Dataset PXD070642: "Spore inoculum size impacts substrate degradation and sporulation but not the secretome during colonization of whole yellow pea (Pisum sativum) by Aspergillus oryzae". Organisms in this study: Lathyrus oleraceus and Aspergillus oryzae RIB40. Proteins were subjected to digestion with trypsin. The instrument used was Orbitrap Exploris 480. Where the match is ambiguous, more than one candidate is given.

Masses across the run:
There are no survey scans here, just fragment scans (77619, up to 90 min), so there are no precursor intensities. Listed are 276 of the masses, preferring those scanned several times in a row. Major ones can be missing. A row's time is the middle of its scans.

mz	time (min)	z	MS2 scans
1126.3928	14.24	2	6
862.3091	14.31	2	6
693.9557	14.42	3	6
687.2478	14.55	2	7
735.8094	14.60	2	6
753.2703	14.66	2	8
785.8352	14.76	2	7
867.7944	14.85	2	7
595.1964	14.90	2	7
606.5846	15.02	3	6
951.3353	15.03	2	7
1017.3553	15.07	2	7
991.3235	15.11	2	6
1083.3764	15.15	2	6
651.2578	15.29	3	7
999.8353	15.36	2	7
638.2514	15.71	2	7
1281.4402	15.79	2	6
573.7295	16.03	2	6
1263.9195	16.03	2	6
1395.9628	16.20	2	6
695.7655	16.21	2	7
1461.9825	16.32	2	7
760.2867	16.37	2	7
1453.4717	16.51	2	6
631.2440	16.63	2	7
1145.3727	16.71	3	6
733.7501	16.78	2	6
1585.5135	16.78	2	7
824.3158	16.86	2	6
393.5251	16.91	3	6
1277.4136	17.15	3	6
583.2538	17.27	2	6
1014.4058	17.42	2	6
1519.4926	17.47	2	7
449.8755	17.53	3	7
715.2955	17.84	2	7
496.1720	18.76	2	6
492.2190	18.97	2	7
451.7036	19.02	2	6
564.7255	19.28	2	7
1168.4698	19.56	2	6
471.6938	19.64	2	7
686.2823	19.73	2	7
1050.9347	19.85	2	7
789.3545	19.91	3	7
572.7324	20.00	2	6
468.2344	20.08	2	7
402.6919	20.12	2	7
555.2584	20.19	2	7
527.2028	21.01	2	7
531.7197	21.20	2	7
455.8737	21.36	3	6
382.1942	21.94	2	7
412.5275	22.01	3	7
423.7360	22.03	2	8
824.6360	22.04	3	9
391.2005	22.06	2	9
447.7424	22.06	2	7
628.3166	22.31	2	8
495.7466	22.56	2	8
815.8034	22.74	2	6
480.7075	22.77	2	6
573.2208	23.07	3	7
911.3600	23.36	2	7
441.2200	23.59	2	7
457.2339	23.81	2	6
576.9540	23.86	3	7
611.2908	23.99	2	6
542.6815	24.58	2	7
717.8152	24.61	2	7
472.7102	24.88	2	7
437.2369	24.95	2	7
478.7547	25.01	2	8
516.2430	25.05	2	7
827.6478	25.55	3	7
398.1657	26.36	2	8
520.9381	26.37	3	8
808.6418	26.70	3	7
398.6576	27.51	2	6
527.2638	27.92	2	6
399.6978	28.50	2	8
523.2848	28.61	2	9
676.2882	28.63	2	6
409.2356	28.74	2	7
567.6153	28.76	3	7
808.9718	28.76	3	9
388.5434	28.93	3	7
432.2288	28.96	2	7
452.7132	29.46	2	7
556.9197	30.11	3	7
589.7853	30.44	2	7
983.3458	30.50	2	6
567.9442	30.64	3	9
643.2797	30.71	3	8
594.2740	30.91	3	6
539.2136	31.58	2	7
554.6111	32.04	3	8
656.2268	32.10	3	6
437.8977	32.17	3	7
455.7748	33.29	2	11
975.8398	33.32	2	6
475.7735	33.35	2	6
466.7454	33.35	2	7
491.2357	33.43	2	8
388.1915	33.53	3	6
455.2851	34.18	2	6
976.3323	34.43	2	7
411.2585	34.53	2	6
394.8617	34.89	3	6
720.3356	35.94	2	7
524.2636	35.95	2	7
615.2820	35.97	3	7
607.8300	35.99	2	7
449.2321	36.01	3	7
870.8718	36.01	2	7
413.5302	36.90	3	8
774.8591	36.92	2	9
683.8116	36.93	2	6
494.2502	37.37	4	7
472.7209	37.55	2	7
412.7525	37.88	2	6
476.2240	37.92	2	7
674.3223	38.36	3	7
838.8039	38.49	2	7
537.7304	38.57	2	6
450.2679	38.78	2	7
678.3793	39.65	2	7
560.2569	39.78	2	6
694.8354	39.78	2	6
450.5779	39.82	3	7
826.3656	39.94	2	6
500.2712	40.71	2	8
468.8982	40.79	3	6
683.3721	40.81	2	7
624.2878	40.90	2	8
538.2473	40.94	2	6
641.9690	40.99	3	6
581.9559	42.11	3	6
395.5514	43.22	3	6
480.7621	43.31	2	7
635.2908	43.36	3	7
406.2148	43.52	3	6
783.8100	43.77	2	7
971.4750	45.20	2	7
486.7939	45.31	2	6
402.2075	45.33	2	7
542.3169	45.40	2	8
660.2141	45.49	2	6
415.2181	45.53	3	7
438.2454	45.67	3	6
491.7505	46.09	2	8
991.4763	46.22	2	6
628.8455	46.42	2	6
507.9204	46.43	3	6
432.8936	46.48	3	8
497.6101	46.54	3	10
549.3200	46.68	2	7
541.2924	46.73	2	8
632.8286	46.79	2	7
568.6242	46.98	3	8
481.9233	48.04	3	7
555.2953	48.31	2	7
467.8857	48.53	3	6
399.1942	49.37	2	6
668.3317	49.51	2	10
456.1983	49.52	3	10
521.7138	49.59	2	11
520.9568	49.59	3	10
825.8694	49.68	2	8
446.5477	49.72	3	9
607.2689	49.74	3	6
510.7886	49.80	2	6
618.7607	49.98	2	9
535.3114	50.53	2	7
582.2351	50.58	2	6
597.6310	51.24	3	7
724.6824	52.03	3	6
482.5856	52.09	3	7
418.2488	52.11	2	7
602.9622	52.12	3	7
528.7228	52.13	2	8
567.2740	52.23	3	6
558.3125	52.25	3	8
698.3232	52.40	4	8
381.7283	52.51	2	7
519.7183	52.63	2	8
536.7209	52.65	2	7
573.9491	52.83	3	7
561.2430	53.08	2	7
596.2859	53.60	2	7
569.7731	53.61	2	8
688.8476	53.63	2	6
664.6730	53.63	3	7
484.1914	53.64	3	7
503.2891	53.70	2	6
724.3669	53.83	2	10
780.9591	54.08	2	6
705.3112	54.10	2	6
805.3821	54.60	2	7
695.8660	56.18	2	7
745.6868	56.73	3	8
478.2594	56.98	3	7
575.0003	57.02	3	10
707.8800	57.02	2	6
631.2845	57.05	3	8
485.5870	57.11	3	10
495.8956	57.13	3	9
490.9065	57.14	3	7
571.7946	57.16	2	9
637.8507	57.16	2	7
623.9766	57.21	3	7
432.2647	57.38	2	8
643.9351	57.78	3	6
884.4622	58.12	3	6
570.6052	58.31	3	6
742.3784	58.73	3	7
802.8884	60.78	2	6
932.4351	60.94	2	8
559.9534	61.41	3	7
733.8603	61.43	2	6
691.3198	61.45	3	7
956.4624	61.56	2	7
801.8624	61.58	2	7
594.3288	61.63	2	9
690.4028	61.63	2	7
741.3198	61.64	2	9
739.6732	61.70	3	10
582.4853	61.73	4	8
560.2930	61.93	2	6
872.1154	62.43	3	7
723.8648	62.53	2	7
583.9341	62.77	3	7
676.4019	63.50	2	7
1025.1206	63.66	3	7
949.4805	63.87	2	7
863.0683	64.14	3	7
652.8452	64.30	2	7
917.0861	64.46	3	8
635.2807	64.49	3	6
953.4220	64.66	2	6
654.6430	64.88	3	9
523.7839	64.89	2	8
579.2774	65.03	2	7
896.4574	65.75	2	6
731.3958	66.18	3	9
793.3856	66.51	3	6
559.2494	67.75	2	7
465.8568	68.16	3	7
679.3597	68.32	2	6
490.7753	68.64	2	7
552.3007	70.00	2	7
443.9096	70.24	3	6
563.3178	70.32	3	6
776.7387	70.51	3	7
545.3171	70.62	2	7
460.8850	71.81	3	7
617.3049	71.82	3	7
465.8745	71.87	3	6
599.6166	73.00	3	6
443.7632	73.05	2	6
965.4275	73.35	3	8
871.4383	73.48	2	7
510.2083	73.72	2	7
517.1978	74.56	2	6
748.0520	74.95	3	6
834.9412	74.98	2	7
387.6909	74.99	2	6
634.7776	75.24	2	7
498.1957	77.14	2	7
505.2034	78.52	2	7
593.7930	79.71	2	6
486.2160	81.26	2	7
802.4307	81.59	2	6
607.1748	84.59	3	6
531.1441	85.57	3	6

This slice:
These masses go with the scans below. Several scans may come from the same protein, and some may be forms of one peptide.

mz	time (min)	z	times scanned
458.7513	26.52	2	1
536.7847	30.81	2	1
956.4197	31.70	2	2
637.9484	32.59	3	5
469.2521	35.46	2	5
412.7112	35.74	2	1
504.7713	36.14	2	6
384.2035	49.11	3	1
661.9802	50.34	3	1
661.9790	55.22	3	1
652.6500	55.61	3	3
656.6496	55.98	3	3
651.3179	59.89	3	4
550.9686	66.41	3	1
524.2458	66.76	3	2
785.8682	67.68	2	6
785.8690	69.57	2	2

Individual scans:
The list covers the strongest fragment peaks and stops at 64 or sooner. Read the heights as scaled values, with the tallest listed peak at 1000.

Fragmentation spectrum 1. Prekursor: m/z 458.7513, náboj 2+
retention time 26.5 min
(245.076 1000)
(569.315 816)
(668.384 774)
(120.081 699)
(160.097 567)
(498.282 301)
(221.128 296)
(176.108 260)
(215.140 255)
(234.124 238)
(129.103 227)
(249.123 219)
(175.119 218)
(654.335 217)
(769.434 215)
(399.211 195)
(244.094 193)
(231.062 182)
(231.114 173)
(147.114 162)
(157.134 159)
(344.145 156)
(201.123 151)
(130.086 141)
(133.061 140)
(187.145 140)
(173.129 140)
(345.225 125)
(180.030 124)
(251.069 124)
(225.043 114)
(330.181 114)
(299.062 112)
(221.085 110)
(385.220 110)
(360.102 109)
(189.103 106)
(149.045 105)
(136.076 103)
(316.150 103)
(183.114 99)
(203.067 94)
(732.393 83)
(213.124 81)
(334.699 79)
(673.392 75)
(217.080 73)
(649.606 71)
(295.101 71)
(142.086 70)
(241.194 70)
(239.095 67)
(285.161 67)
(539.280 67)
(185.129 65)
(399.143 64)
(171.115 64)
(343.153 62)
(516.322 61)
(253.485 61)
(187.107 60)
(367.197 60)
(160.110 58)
What each peak is:
569.315 → y5+
668.384 → y6+
120.081 → imm F
498.282 → y4+
221.128 → a2+
249.123 → b2+
175.119 → y1+
769.434 → y7+
399.211 → y3+
231.114 → b2-H2O+
330.181 → b3-H2O+
385.220 → y7++
334.699 → y6++
285.161 → y5++
Suggested sequence: FTVAVSHR (confidence 0.99)
Protein: Glucoamylase (glaA, P36914)

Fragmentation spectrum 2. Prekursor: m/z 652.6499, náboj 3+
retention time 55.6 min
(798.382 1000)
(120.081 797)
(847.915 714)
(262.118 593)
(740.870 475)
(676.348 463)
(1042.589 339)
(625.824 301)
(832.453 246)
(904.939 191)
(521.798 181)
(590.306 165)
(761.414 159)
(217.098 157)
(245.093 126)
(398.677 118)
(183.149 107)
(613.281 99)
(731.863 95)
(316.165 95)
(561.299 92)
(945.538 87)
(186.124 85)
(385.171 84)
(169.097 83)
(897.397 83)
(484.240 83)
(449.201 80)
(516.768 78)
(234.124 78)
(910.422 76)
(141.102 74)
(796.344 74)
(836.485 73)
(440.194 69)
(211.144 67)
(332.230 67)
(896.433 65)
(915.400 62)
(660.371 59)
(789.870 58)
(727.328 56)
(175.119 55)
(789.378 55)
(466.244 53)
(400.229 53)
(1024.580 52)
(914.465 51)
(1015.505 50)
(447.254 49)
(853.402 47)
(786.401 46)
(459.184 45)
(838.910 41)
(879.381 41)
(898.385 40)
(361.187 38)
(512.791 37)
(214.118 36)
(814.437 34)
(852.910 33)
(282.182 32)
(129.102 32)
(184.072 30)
What each peak is:
798.382 → y14++
120.081 → imm F
847.915 → y15++
262.118 → b2+
740.870 → y13++
676.348 → y12++
625.824 → y11++
904.939 → y16++
590.306 → y10++
245.093 → b2-NH3+
731.863 → y13-H2O++
186.124 → internal-NV-CO
449.201 → internal-ETAF
516.768 → y9++
234.124 → a2+
896.433 → y16-NH3++
789.870 → y14-NH3++
175.119 → y1+
789.378 → y14-H2O++
466.244 → y8++
400.229 → y3+
914.465 → y8-NH3+
1015.505 → y9-NH3+
786.401 → y6-NH3+
459.184 → b4-NH3+
838.910 → y15-H2O++
361.187 → b3+
214.118 → internal-NV
Suggested sequence: FNVDETAFTGAW(kyn)GRPQR (confidence 0.85); none of these (confidence 0.15)
Protein: Glucoamylase (glaA, P36914)

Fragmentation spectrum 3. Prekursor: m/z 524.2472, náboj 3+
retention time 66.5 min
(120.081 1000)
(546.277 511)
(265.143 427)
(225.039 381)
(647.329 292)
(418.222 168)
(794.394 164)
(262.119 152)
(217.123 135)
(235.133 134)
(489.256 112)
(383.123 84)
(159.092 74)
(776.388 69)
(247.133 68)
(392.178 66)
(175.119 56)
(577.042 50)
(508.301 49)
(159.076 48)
What each peak is:
120.081 → imm F
546.277 → y5+
647.329 → y6+
418.222 → y3+
794.394 → y7+
262.119 → b2+
489.256 → y4+
159.092 → imm W
776.388 → y7-H2O+
175.119 → y1+
159.076 → internal-TG
Suggested sequence: FNVDETAFTGAWGR (confidence 0.99)
Protein: Glucoamylase (glaA, P36914)

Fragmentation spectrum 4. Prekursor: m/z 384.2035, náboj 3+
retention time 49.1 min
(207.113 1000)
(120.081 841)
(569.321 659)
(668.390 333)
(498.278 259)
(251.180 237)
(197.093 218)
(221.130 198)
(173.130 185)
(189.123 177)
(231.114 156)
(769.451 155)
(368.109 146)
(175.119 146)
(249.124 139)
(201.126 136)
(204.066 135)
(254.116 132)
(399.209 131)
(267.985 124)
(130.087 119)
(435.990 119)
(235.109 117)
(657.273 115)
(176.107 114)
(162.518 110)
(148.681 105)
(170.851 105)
Compared with scan 1, the neutral mass is about 234.10 Da heavier. Shared peaks include that scan's y1+, y3+, y4+, y5+ and y6+.
What each peak is:
207.113 → a2+
120.081 → imm F
569.321 → y5+
668.390 → y6+
498.278 → y4+
221.130 → internal-FT-CO
173.130 → internal-TV-CO
231.114 → internal-FT-H2O
175.119 → y1+
249.124 → internal-FT
201.126 → internal-TV
399.209 → y3+
235.109 → b2+
Suggested sequence: SFFTVAVSHR (confidence 0.99)
Protein: Glucoamylase (glaA, P36914)

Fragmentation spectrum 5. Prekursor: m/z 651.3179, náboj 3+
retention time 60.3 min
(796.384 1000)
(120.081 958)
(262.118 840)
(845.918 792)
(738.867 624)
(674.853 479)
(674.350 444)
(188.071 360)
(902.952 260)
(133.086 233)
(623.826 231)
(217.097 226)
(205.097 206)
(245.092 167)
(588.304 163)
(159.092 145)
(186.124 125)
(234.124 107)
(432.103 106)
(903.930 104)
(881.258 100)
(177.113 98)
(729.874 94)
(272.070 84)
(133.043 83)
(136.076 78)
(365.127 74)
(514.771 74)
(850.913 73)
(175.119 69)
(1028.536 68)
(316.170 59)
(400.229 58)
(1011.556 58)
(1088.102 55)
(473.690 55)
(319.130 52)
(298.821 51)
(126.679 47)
Relative to scan 2, the neutral mass is about 4.00 Da lighter. The peaks in common include that scan's b2+, y1+ and y3+. Moved by the same mass, divided by the ion's charge: that scan's y9++ to 514.771, y10++ to 588.304, y11++ to 623.826, y12++ to 674.350, y13++ to 738.867.
What each peak is:
796.384 → y14++
120.081 → imm F
262.118 → b2+
845.918 → y15++
738.867 → y13++
674.853 → y12++ iso1
674.350 → y12++
623.826 → y11++
245.092 → b2-NH3+
588.304 → y10++
159.092 → imm W
234.124 → a2+
514.771 → y9++
175.119 → y1+
1028.536 → y9+
400.229 → y3+
Suggested sequence: FNVDETAFTGAWGRPQR (confidence 0.99)
Protein: Glucoamylase (glaA, P36914)

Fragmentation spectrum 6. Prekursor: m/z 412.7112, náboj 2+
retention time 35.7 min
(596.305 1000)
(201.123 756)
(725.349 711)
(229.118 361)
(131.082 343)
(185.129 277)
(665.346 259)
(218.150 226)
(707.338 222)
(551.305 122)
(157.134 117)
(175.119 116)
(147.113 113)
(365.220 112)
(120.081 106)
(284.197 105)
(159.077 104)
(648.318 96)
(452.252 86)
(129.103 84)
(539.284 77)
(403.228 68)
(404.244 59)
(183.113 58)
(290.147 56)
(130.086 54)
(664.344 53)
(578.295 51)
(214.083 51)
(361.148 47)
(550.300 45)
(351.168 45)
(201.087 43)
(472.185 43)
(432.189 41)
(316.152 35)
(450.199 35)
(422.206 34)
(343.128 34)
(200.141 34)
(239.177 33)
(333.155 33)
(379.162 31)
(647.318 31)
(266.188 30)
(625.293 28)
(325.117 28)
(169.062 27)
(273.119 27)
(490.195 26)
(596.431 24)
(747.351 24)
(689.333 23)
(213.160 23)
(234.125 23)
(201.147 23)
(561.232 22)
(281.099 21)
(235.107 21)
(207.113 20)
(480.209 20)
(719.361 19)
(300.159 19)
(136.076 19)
What each peak is:
596.305 → y6+
201.123 → a2+
725.349 → y7+
229.118 → b2+
218.150 → y2+
707.338 → y7-H2O+
147.113 → y1+
365.220 → y3+
120.081 → imm F
452.252 → y4+
129.103 → y1-H2O+
539.284 → y5+
290.147 → y6-NH3++
130.086 → y1-NH3+
578.295 → y6-H2O+
200.141 → y2-H2O+
379.162 → internal-GSSF
235.107 → internal-SF
207.113 → internal-SF-CO
Suggested sequence: VEGSSFAK (confidence 0.99)
Protein: Glucoamylase (glaA, P36914)

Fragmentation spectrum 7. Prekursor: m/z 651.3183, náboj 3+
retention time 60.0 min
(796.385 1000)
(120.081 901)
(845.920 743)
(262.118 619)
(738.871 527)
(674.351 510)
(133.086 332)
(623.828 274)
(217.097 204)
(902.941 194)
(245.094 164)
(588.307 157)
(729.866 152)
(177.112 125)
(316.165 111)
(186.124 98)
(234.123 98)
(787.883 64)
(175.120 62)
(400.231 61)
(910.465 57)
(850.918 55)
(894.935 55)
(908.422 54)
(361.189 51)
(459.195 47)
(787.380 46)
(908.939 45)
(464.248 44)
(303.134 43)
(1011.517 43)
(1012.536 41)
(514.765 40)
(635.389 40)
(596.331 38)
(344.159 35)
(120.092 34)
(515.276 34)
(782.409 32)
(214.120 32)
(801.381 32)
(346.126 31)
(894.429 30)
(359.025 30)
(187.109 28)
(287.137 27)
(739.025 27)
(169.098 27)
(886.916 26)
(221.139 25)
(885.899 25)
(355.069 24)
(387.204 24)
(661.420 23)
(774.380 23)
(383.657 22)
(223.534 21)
The same precursor as scan 5 and at about the same time. The peaks in common include scan 5's y1+, y3+, y10++, y11++, y12++, y13++, y14++ and y15++.
What each peak is:
796.385 → y14++
120.081 → imm F
845.920 → y15++
262.118 → b2+
738.871 → y13++
674.351 → y12++
623.828 → y11++
902.941 → y16++
245.094 → b2-NH3+
588.307 → y10++
729.866 → y13-H2O++
186.124 → internal-NV-CO
234.123 → a2+
787.883 → y14-H2O++ iso1
175.120 → y1+
400.231 → y3+
910.465 → y8-NH3+
894.935 → y16-NH3++ iso1
361.189 → b3+
787.380 → y14-H2O++
464.248 → y8++
1011.517 → y9-NH3+
596.331 → y5-NH3+
344.159 → b3-NH3+
782.409 → y6-NH3+
214.120 → internal-NV
346.126 → internal-DET
894.429 → y16-NH3++
Suggested sequence: FNVDETAFTGAWGRPQR (confidence 0.99)
Protein: Glucoamylase (glaA, P36914)

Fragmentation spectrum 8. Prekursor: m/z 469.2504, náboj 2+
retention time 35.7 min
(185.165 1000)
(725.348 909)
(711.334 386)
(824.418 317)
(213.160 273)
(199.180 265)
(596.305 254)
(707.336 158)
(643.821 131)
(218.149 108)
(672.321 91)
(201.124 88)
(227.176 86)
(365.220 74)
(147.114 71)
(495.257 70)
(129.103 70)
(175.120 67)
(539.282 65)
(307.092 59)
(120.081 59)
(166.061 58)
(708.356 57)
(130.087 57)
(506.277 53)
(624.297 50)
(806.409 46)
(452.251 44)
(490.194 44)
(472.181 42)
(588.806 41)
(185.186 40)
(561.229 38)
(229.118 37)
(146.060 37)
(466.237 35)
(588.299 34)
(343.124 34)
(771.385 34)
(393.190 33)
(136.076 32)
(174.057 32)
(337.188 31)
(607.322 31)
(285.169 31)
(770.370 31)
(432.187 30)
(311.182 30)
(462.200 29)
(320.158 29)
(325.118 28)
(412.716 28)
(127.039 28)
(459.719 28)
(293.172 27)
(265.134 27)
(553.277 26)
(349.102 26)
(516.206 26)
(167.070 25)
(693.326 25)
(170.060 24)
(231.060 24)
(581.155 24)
Relative to scan 6, the neutral mass is about 113.08 Da heavier. The peaks in common include scan 6's y1+, y2+, y3+, y4+, y5+, y6+ and y7+.
What each peak is:
185.165 → a2+
725.348 → y7+
824.418 → y8+
213.160 → b2+
596.305 → y6+
707.336 → y7-H2O+
218.149 → y2+
201.124 → y2-NH3+
365.220 → y3+
147.114 → y1+
129.103 → y1-H2O+
539.282 → y5+
120.081 → imm F
130.087 → y1-NH3+
806.409 → y8-H2O+
452.251 → y4+
229.118 → internal-VE
412.716 → y8++
Suggested sequence: LVEGSSFAK (confidence 0.99)
Protein: Glucoamylase (glaA, P36914)

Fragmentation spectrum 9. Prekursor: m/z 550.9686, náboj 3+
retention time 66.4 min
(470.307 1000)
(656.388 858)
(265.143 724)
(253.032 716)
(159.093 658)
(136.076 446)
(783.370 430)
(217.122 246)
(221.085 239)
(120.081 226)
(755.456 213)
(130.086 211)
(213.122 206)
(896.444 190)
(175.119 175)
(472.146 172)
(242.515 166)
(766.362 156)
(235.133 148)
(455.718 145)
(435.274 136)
What each peak is:
470.307 → y4+
656.388 → y5+
159.093 → imm W
783.370 → b8+
755.456 → y6+
896.444 → b9+
175.119 → y1+
Suggested sequence: GHTSIATDLVWPVVR (confidence 0.90)
Protein: Glucoamylase (glaA, P36914)

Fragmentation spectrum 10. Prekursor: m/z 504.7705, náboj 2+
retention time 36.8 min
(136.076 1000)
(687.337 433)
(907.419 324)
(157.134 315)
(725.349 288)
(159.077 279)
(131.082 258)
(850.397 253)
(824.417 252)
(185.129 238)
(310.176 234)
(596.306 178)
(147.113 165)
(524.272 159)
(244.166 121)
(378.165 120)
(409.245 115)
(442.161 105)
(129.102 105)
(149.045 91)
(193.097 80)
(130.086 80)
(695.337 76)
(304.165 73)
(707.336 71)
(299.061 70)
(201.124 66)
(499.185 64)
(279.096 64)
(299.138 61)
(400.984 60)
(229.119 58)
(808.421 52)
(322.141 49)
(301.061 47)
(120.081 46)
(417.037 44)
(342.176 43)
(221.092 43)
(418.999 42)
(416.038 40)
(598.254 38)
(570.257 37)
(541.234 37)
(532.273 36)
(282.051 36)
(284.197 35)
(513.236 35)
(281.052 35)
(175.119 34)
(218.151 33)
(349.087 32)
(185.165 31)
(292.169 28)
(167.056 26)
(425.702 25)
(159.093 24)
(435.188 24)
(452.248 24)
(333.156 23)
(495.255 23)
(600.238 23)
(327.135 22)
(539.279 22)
Relative to scan 8, this peptide measures about 71.04 Da heavier. Recurring here: scan 8's y1+, y2+, y4+, y5+, y6+, y7+ and y8+. Shifted by that mass: scan 8's b2+ to 284.197 (b3+ here).
What each peak is:
157.134 → a2+
725.349 → y7+
824.417 → y8+
185.129 → b2+
596.306 → y6+
147.113 → y1+
129.102 → y1-H2O+
130.086 → y1-NH3+
707.336 → y7-H2O+
201.124 → y2-NH3+
120.081 → imm F
284.197 → b3+
218.151 → y2+
452.248 → y4+
539.279 → y5+
Suggested sequence: ALVEGSSFAK (confidence 0.99)
Protein: Glucoamylase (glaA, P36914)
Probable co-eluting peptide: TGYYDVYK, charge 2, m/z 504.74; its peaks: b2+ 159.077, y2+ 310.176, b3+ 322.141, y3+ 409.245, y4+ 524.272, y5+ 687.337, y6+ 850.397, y7+ 907.419

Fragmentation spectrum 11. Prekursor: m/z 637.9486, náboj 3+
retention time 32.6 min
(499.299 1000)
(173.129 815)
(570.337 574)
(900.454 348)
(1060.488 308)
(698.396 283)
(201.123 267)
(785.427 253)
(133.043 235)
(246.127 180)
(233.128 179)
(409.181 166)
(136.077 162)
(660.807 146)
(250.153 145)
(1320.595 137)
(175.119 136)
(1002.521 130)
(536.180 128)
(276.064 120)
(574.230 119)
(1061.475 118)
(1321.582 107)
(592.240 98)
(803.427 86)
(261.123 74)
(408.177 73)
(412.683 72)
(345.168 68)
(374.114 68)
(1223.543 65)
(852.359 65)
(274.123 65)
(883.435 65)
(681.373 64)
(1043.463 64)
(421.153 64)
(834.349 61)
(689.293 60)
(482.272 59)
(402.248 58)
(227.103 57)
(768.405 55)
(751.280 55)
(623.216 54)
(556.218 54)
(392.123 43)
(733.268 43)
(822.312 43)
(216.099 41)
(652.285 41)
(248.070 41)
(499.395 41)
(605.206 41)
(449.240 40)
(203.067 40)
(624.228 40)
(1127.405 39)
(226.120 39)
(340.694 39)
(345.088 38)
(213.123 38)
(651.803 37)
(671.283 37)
What each peak is:
499.299 → y4+
173.129 → a2+
570.337 → y5+
900.454 → y8+
1060.488 → y9+
698.396 → y6+
201.123 → b2+
785.427 → y7+
133.043 → imm C(cam)
233.128 → internal-PY-CO
136.077 → imm Y
660.807 → y11++
250.153 → y4++
1320.595 → y11+
175.119 → y1+
536.180 → internal-PYC(cam)D
276.064 → internal-C(cam)D
574.230 → b6-H2O+
592.240 → b6+
261.123 → internal-PY
1223.543 → y10+
852.359 → b8+
883.435 → y8-NH3+
681.373 → y6-NH3+
1043.463 → y9-NH3+
421.153 → internal-C(cam)PY
834.349 → b8-H2O+
689.293 → b7+
482.272 → y4-NH3+
402.248 → y3+
768.405 → y7-NH3+
623.216 → internal-PYC(cam)DS
392.123 → internal-GSSC(cam)
216.099 → internal-SQ
652.285 → y11-NH3++
248.070 → internal-SC(cam)
203.067 → internal-DS
1127.405 → b10+
226.120 → internal-PQ
651.803 → y11-H2O++
671.283 → b7-H2O+
Suggested sequence: TVGSSC(cam)PYC(cam)DSQAPQVR (confidence 0.99)
Protein: Glucoamylase (glaA, P36914)

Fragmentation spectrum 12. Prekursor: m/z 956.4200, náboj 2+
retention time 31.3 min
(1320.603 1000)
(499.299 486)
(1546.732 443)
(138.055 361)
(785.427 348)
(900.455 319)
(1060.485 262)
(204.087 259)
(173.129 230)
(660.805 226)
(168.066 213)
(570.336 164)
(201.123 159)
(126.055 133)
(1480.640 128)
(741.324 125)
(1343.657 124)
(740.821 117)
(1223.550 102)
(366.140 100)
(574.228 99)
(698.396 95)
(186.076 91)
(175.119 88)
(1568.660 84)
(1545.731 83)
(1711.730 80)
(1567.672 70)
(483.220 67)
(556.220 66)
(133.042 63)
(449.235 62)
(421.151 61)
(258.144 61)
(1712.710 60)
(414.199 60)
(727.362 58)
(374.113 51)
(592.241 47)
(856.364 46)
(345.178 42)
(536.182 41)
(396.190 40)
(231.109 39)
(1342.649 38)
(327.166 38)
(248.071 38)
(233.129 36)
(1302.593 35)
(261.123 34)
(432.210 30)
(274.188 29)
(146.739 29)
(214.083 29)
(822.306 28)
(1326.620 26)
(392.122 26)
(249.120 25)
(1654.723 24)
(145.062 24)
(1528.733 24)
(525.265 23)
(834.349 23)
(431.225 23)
Same neutral mass as scan 11, in a different charge state. The peaks in common include scan 11's y5+, y6+, y7+, y8+, y9+, y10+, y11+ and y11++.
What each peak is:
1320.603 → y11+
499.299 → y4+
785.427 → y7+
900.455 → y8+
1060.485 → y9+
173.129 → a2+
660.805 → y11++
570.336 → y5+
201.123 → b2+
1480.640 → y12+
741.324 → y12++ iso1
740.821 → y12++
1223.550 → y10+
574.228 → b6-H2O+
698.396 → y6+
175.119 → y1+
1711.730 → y15+
1567.672 → y13+
133.042 → imm C(cam)
258.144 → b3+
414.199 → b5-H2O+
592.241 → b6+
856.364 → y15++
345.178 → b4+
536.182 → internal-PYC(cam)D
327.166 → b4-H2O+
248.071 → internal-SC(cam)
233.129 → internal-PY-CO
1302.593 → y11-H2O+
261.123 → internal-PY
432.210 → b5+
274.188 → y2+
392.122 → internal-GSSC(cam)
145.062 → internal-GS
834.349 → b8-H2O+
Suggested sequence: TVGSSC(cam)PYC(cam)DSQAPQVR (confidence 0.99)
Protein: Glucoamylase (glaA, P36914)

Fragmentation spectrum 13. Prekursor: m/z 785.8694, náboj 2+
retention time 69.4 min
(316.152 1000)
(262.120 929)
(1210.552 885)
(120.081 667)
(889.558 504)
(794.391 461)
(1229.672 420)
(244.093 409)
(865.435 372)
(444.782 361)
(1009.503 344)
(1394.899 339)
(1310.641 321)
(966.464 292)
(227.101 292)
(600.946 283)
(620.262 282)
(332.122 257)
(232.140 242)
What each peak is:
262.120 → b2+
1210.552 → y11+
120.081 → imm F
794.391 → y7+
865.435 → y8+
966.464 → y9+
232.140 → y2+
Suggested sequence: FNVDETAFTGAWGR (confidence 0.90)
Protein: Glucoamylase (glaA, P36914)

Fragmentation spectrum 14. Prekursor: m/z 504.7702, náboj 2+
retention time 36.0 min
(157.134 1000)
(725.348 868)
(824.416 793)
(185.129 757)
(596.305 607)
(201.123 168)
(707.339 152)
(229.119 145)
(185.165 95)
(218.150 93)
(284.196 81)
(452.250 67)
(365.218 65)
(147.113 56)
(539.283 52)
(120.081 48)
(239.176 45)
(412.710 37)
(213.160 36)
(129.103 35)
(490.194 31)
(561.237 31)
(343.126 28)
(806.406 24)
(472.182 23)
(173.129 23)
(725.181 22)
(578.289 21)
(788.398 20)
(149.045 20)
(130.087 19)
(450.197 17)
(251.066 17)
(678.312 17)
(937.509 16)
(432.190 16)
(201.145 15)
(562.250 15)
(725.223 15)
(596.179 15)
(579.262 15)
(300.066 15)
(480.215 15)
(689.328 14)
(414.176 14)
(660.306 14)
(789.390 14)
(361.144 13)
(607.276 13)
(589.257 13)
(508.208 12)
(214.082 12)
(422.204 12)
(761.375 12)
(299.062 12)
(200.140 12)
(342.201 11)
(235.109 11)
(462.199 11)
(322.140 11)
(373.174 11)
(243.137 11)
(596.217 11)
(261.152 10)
The same precursor as scan 10. Shared peaks include scan 10's b3+, y1+, y2+, y4+, y5+, y6+, y7+ and y8+.
What each peak is:
157.134 → a2+
725.348 → y7+
824.416 → y8+
185.129 → b2+
596.305 → y6+
201.123 → y2-NH3+
707.339 → y7-H2O+
229.119 → internal-VE
185.165 → internal-LV-CO
218.150 → y2+
284.196 → b3+
452.250 → y4+
365.218 → y3+
147.113 → y1+
539.283 → y5+
120.081 → imm F
412.710 → y8++
213.160 → internal-LV
129.103 → y1-H2O+
806.406 → y8-H2O+
578.289 → y6-H2O+
130.087 → y1-NH3+
200.140 → y2-H2O+
342.201 → internal-LVE
235.109 → internal-SF
322.140 → internal-SSF
373.174 → internal-VEGS
Suggested sequence: ALVEGSSFAK (confidence 0.99)
Protein: Glucoamylase (glaA, P36914)

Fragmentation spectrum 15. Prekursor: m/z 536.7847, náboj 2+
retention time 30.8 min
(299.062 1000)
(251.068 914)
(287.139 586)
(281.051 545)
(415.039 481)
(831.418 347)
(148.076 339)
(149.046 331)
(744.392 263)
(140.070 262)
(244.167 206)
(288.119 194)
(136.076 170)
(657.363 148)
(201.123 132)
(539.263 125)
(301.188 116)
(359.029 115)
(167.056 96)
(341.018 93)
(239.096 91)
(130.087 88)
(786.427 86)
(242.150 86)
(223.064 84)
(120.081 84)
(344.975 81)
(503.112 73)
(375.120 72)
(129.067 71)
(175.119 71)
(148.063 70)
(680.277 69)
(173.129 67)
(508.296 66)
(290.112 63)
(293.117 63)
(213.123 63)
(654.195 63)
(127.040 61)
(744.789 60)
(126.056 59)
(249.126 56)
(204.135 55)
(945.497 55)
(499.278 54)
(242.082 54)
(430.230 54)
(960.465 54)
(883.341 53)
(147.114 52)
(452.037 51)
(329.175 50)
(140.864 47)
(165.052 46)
What each peak is:
831.418 → y9+
744.392 → y8+
244.167 → y2+
657.363 → y7+
130.087 → y1-NH3+
242.150 → b3+
129.067 → b2+
499.278 → y11-H2O++
430.230 → y4+
147.114 → y1+
Suggested sequence: GALSSGGLGEPK (confidence 0.99)
Protein: Glucoamylase (glaA, P36914)

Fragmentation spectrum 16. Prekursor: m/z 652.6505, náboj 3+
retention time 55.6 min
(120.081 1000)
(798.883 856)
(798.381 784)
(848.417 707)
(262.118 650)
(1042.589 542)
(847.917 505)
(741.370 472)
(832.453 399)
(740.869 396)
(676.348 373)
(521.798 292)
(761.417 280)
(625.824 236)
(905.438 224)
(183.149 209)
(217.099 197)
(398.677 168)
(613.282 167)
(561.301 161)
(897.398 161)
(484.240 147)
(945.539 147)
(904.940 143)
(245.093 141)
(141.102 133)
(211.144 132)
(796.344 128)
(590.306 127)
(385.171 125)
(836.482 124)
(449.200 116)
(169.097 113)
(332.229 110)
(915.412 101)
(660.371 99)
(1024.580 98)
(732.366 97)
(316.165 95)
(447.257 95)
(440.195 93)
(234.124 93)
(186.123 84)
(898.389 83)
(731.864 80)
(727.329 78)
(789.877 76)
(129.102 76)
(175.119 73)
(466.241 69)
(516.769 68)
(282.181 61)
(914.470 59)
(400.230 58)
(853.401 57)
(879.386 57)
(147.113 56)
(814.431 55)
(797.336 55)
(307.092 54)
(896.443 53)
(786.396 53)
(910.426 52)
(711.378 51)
Same precursor as scan 2 and at about the same time. The peaks in common include scan 2's y9++, y10++, y11++, y12++, y13++, y14++, y15++ and y16++.
What each peak is:
120.081 → imm F
798.883 → y14++ iso1
798.381 → y14++
848.417 → y15++ iso1
262.118 → b2+
847.917 → y15++
741.370 → y13++ iso1
740.869 → y13++
676.348 → y12++
625.824 → y11++
905.438 → y16++ iso1
904.940 → y16++
245.093 → b2-NH3+
590.306 → y10++
449.200 → internal-ETAF
732.366 → y13-H2O++ iso1
234.124 → a2+
731.864 → y13-H2O++
175.119 → y1+
466.241 → y8++
516.769 → y9++
400.230 → y3+
786.396 → y6-NH3+
Suggested sequence: FNVDETAFTGAW(kyn)GRPQR (confidence 0.85); none of these (confidence 0.15)
Protein: Glucoamylase (glaA, P36914)

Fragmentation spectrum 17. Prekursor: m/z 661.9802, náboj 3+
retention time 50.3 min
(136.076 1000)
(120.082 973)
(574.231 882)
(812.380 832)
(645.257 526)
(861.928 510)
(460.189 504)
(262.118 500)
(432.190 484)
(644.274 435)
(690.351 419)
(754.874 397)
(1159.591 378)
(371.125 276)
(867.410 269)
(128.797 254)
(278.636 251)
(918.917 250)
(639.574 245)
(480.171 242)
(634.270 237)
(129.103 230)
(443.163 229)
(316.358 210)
What each peak is:
120.082 → imm F
812.380 → y14++
861.928 → y15++
262.118 → b2+
690.351 → y12++
754.874 → y13++
918.917 → y16++
Suggested sequence: FNVDETAFTGAW(diox)GRPQR (confidence 0.30); none of these (confidence 0.70)
Protein: Glucoamylase (glaA, P36914), if the peptide is right

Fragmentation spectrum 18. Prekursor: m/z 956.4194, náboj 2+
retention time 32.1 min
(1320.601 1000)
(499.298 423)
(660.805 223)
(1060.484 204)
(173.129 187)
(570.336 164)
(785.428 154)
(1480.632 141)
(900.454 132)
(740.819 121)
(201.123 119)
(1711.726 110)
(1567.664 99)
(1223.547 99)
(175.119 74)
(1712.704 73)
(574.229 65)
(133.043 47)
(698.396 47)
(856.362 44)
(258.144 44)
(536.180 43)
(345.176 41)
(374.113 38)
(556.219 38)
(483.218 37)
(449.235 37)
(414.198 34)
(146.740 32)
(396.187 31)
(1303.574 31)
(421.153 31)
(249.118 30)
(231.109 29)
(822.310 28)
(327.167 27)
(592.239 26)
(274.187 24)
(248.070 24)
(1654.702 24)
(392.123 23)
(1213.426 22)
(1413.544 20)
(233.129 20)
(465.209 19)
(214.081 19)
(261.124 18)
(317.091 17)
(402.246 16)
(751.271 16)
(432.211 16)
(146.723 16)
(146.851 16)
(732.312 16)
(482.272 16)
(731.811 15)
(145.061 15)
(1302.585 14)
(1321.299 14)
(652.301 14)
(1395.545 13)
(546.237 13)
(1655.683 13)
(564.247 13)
Same neutral mass as scan 11, in a different charge state and at about the same time. Recurring here: that scan's y5+, y6+, y7+, y8+, y9+, y10+, y11+ and y11++.
What each peak is:
1320.601 → y11+
499.298 → y4+
660.805 → y11++
1060.484 → y9+
173.129 → a2+
570.336 → y5+
785.428 → y7+
1480.632 → y12+
900.454 → y8+
740.819 → y12++
201.123 → b2+
1711.726 → y15+
1567.664 → y13+
1223.547 → y10+
175.119 → y1+
574.229 → b6-H2O+
133.043 → imm C(cam)
698.396 → y6+
856.362 → y15++
258.144 → b3+
536.180 → internal-PYC(cam)D
345.176 → b4+
414.198 → b5-H2O+
1303.574 → y11-NH3+
421.153 → internal-C(cam)PY
327.167 → b4-H2O+
592.239 → b6+
274.187 → y2+
248.070 → internal-SC(cam)
1654.702 → y14+
392.123 → internal-GSSC(cam)
1413.544 → b13+
233.129 → internal-PY-CO
261.124 → internal-PY
402.246 → y3+
751.271 → internal-PYC(cam)DSQ
432.211 → b5+
732.312 → y12-NH3++
482.272 → y4-NH3+
731.811 → y12-H2O++
145.061 → internal-GS
1302.585 → y11-H2O+
564.247 → a6+
Suggested sequence: TVGSSC(cam)PYC(cam)DSQAPQVR (confidence 0.99)
Protein: Glucoamylase (glaA, P36914)

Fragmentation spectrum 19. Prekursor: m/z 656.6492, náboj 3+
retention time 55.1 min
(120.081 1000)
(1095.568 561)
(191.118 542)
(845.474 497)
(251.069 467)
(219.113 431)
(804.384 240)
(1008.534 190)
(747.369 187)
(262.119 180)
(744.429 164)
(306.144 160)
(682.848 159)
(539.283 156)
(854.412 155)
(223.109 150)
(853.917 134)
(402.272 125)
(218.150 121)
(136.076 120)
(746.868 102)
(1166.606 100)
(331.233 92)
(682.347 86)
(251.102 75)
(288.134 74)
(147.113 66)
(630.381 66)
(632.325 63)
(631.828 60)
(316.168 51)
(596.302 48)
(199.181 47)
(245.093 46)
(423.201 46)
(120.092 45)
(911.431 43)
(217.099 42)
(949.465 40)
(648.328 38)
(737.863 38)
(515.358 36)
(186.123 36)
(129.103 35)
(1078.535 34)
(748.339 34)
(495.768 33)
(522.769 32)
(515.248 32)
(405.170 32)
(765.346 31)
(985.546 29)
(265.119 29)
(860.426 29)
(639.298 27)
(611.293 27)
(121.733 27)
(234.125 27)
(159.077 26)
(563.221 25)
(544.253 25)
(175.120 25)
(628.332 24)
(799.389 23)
Against scan 7, this peptide measures about 15.99 Da heavier. Shared peaks include scan 7's b2+ and y1+. Shifted by that mass, divided by the ion's charge: that scan's y10++ to 596.302, y11++ to 631.828, y12++ to 682.347, y13++ to 746.868, y14++ to 804.384.
What each peak is:
120.081 → imm F
804.384 → y14++
262.119 → b2+
306.144 → internal-FTG
854.412 → y15++ iso1
853.917 → y15++
746.868 → y13++
682.347 → y12++
288.134 → internal-FTG-H2O
632.325 → y11++ iso1
631.828 → y11++
596.302 → y10++
245.093 → b2-NH3+
737.863 → y13-H2O++
522.769 → y9++
234.125 → a2+
175.120 → y1+
Suggested sequence: FNVDETAFTGAW(ox)GRPQR (confidence 0.60); FNVDETAFTGAWGRP(ox)QR (confidence 0.05); none of these (confidence 0.35)
These differ only in where the modification sits.
Protein: Glucoamylase (glaA, P36914), if the peptide is right

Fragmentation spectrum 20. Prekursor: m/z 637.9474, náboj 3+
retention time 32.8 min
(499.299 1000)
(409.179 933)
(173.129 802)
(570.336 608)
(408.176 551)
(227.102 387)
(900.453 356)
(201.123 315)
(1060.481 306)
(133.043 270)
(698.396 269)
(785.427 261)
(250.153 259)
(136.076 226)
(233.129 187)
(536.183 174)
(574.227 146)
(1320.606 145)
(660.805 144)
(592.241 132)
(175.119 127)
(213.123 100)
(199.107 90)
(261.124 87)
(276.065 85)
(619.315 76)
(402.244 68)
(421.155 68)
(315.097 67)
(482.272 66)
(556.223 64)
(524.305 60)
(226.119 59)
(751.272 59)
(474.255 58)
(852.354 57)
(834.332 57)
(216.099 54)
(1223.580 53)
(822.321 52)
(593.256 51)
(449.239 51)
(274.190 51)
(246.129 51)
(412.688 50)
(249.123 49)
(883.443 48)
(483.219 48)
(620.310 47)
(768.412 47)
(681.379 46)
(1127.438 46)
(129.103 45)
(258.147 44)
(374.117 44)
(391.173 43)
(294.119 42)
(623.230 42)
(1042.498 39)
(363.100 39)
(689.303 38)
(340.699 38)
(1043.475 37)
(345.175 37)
Same precursor as scan 11 and at about the same time. The peaks in common include scan 11's y4++, y5+, y6+, y7+, y8+, y9+, y11+ and y11++.
What each peak is:
499.299 → y4+
173.129 → a2+
570.336 → y5+
900.453 → y8+
201.123 → b2+
1060.481 → y9+
133.043 → imm C(cam)
698.396 → y6+
785.427 → y7+
250.153 → y4++
136.076 → imm Y
233.129 → internal-PY-CO
536.183 → internal-PYC(cam)D
574.227 → b6-H2O+
1320.606 → y11+
660.805 → y11++
592.241 → b6+
175.119 → y1+
261.124 → internal-PY
276.065 → internal-C(cam)D
402.244 → y3+
421.155 → internal-C(cam)PY
482.272 → y4-NH3+
226.119 → internal-PQ
751.272 → internal-PYC(cam)DSQ
852.354 → b8+
216.099 → internal-SQ
274.190 → y2+
768.412 → y7-NH3+
681.379 → y6-NH3+
258.147 → b3+
363.100 → internal-C(cam)DS
689.303 → b7+
345.175 → b4+
Suggested sequence: TVGSSC(cam)PYC(cam)DSQAPQVR (confidence 0.99)
Protein: Glucoamylase (glaA, P36914)

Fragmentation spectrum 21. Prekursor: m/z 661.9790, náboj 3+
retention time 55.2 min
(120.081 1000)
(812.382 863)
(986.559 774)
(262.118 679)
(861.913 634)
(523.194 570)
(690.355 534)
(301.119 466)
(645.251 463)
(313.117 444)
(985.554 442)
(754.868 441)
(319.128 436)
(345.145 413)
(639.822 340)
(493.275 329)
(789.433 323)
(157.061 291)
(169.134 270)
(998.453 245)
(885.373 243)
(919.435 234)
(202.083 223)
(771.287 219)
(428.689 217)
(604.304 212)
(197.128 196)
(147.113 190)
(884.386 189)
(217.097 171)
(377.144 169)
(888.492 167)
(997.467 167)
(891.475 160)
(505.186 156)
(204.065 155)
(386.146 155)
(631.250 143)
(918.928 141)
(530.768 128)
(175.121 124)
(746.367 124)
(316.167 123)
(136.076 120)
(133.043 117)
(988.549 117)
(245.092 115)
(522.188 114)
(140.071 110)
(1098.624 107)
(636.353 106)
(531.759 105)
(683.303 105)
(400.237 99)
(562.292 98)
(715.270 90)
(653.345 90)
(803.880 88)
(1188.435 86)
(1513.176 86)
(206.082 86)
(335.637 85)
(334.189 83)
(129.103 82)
Relative to scan 7, this peptide measures about 31.98 Da heavier. Shared peaks include that scan's b2+, y1+ and y3+. Moved by the same mass, divided by the ion's charge: that scan's y10++ to 604.304, y11++ to 639.822, y12++ to 690.355, y13++ to 754.868, y14++ to 812.382.
What each peak is:
120.081 → imm F
812.382 → y14++
262.118 → b2+
861.913 → y15++
690.355 → y12++
754.868 → y13++
639.822 → y11++
919.435 → y16++ iso1
604.304 → y10++
918.928 → y16++
530.768 → y9++
175.121 → y1+
746.367 → y13-NH3++
245.092 → b2-NH3+
400.237 → y3+
803.880 → y14-NH3++
Suggested sequence: FNVDETAFTGAW(diox)GRPQR (confidence 0.80); none of these (confidence 0.20)
Protein: Glucoamylase (glaA, P36914), if the peptide is right

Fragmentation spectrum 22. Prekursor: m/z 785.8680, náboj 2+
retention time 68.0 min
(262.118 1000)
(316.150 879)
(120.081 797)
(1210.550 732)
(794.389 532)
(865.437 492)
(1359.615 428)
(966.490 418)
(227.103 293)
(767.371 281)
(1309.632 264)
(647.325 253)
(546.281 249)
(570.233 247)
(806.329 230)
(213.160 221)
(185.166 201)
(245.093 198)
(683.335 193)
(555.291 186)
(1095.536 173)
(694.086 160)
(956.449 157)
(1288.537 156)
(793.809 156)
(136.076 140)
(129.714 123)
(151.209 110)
Same neutral mass as scan 3, at another charge, but 2 min later. Recurring here: scan 3's b2+, y5+, y6+ and y7+.
What each peak is:
262.118 → b2+
120.081 → imm F
1210.550 → y11+
794.389 → y7+
865.437 → y8+
966.490 → y9+
1309.632 → y12+
647.325 → y6+
546.281 → y5+
245.093 → b2-NH3+
1095.536 → y10+
Suggested sequence: FNVDETAFTGAWGR (confidence 0.99)
Protein: Glucoamylase (glaA, P36914)

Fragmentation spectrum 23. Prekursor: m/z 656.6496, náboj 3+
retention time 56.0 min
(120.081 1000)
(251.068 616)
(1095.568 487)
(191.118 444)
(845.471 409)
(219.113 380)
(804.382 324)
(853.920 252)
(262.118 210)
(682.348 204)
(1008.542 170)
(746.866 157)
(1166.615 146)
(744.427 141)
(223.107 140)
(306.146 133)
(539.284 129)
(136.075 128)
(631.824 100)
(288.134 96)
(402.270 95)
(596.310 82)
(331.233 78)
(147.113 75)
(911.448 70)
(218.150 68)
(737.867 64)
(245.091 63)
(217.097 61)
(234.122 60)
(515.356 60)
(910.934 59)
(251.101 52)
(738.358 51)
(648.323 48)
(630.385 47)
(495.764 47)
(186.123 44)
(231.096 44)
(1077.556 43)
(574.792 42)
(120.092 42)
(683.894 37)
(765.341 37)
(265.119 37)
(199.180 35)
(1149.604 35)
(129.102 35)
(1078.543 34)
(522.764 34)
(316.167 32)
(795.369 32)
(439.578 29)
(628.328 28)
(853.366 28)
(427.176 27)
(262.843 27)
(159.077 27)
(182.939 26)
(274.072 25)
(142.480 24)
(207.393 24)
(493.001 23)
Compared with scan 7, the neutral mass is about 15.99 Da heavier. The peaks in common include scan 7's b2+. Moved by the same mass, divided by the ion's charge: scan 7's y10++ to 596.310, y11++ to 631.824, y12++ to 682.348, y13++ to 746.866, y14++ to 804.382.
What each peak is:
120.081 → imm F
804.382 → y14++
853.920 → y15++
262.118 → b2+
682.348 → y12++
746.866 → y13++
306.146 → internal-FTG
631.824 → y11++
288.134 → internal-FTG-H2O
596.310 → y10++
737.867 → y13-H2O++
245.091 → b2-NH3+
234.122 → a2+
910.934 → y16++
738.358 → y13-NH3++
522.764 → y9++
795.369 → y14-H2O++
Suggested sequence: FNVDETAFTGAW(ox)GRPQR (confidence 0.60); FNVDETAFTGAWGRP(ox)QR (confidence 0.05); none of these (confidence 0.35)
These differ only in where the modification sits.
Protein: Glucoamylase (glaA, P36914), if the peptide is right

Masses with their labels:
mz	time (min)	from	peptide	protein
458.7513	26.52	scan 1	FTVAVSHR	glaA
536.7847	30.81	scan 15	GALSSGGLGEPK	glaA
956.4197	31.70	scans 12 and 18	TVGSSC(cam)PYC(cam)DSQAPQVR	glaA
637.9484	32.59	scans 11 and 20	TVGSSC(cam)PYC(cam)DSQAPQVR	glaA
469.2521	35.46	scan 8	LVEGSSFAK	glaA
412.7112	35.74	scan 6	VEGSSFAK	glaA
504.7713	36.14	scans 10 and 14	ALVEGSSFAK	glaA
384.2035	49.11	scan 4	SFFTVAVSHR	glaA
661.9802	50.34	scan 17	FNVDETAFTGAW(diox)GRPQR (only a guess)	glaA, if the peptide is right
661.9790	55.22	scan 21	FNVDETAFTGAW(diox)GRPQR (uncertain)	glaA, if the peptide is right
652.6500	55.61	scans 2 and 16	FNVDETAFTGAW(kyn)GRPQR	glaA
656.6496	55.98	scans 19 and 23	FNVDETAFTGAW(ox)GRPQR (uncertain)	glaA, if the peptide is right
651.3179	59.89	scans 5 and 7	FNVDETAFTGAWGRPQR	glaA
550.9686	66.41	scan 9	GHTSIATDLVWPVVR	glaA
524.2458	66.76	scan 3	FNVDETAFTGAWGR	glaA
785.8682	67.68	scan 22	FNVDETAFTGAWGR	glaA
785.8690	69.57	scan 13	FNVDETAFTGAWGR	glaA

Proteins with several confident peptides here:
- Scans 1, 2, 3, 4, 5, 6, 7, 8, 9, 10, 11, 12, 13, 14, 15, 16, 18, 20 and 22: 10 peptides of Glucoamylase (glaA, P36914). These scans cover residues 123-151, 172-186 and 211-247 of its 612 residues. Scans 17, 19, 21 and 23 may belong here too.